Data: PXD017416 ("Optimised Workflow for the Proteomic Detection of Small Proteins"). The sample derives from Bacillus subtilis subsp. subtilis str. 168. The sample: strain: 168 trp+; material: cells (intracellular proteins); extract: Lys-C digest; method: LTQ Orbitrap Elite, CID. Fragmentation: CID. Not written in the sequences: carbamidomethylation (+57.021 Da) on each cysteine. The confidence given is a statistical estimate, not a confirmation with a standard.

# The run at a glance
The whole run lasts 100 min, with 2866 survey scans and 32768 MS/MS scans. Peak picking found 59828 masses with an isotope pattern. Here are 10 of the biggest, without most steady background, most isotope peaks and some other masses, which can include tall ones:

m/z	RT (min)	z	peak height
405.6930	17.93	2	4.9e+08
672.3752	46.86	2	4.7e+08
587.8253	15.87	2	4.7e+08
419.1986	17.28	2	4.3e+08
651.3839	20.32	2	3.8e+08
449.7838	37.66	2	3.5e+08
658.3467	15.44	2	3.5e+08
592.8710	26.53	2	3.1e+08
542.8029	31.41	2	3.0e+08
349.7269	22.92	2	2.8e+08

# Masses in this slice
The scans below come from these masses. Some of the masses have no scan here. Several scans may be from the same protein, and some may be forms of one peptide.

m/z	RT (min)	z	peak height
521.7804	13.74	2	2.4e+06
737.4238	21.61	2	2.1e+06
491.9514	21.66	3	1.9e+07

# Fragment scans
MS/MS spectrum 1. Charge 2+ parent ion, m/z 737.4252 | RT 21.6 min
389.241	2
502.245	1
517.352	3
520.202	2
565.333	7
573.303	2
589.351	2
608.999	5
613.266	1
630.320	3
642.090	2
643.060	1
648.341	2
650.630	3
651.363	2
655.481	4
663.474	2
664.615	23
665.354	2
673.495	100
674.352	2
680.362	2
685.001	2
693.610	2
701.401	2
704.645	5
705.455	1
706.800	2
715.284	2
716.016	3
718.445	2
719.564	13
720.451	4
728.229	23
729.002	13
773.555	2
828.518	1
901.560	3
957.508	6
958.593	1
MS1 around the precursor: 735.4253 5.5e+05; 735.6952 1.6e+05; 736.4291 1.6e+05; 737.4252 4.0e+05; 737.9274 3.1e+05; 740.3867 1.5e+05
Best match: ESTVRGVVETLRK
Posterior probability: 0.90
Could also be: none in contention
From: ATP synthase subunit alpha (atpA, P37808)
Fragment matches: {"y4": 517.352, "y8": 901.560, "b5": 573.303, "b6": 630.320, "b9": 957.508}

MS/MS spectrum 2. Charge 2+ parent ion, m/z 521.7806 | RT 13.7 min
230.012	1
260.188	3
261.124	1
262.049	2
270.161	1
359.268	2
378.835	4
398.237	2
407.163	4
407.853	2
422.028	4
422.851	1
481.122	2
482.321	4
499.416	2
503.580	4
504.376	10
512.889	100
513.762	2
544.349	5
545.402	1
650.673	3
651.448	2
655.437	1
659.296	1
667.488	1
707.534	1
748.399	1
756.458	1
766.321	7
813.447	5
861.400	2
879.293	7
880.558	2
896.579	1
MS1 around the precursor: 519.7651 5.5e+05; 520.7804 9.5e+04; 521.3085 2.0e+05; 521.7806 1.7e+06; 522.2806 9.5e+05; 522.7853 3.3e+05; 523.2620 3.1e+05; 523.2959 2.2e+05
Best match: QTGPDGQVIK
Posterior probability: 0.90
Could also be: none in contention
From: Succinate--CoA ligase [ADP-forming] subunit beta (sucC, P80886)
Fragment matches: {"y2": 260.188, "y3": 359.268, "y5": 544.349, "y8": 813.447, "y8-H2O 2+": 398.237, "b8-NH3": 766.321}

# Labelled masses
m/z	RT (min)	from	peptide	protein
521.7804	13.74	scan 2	QTGPDGQVIK	sucC
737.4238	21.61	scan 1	ESTVRGVVETLRK	atpA
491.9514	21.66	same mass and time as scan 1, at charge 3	ESTVRGVVETLRK	atpA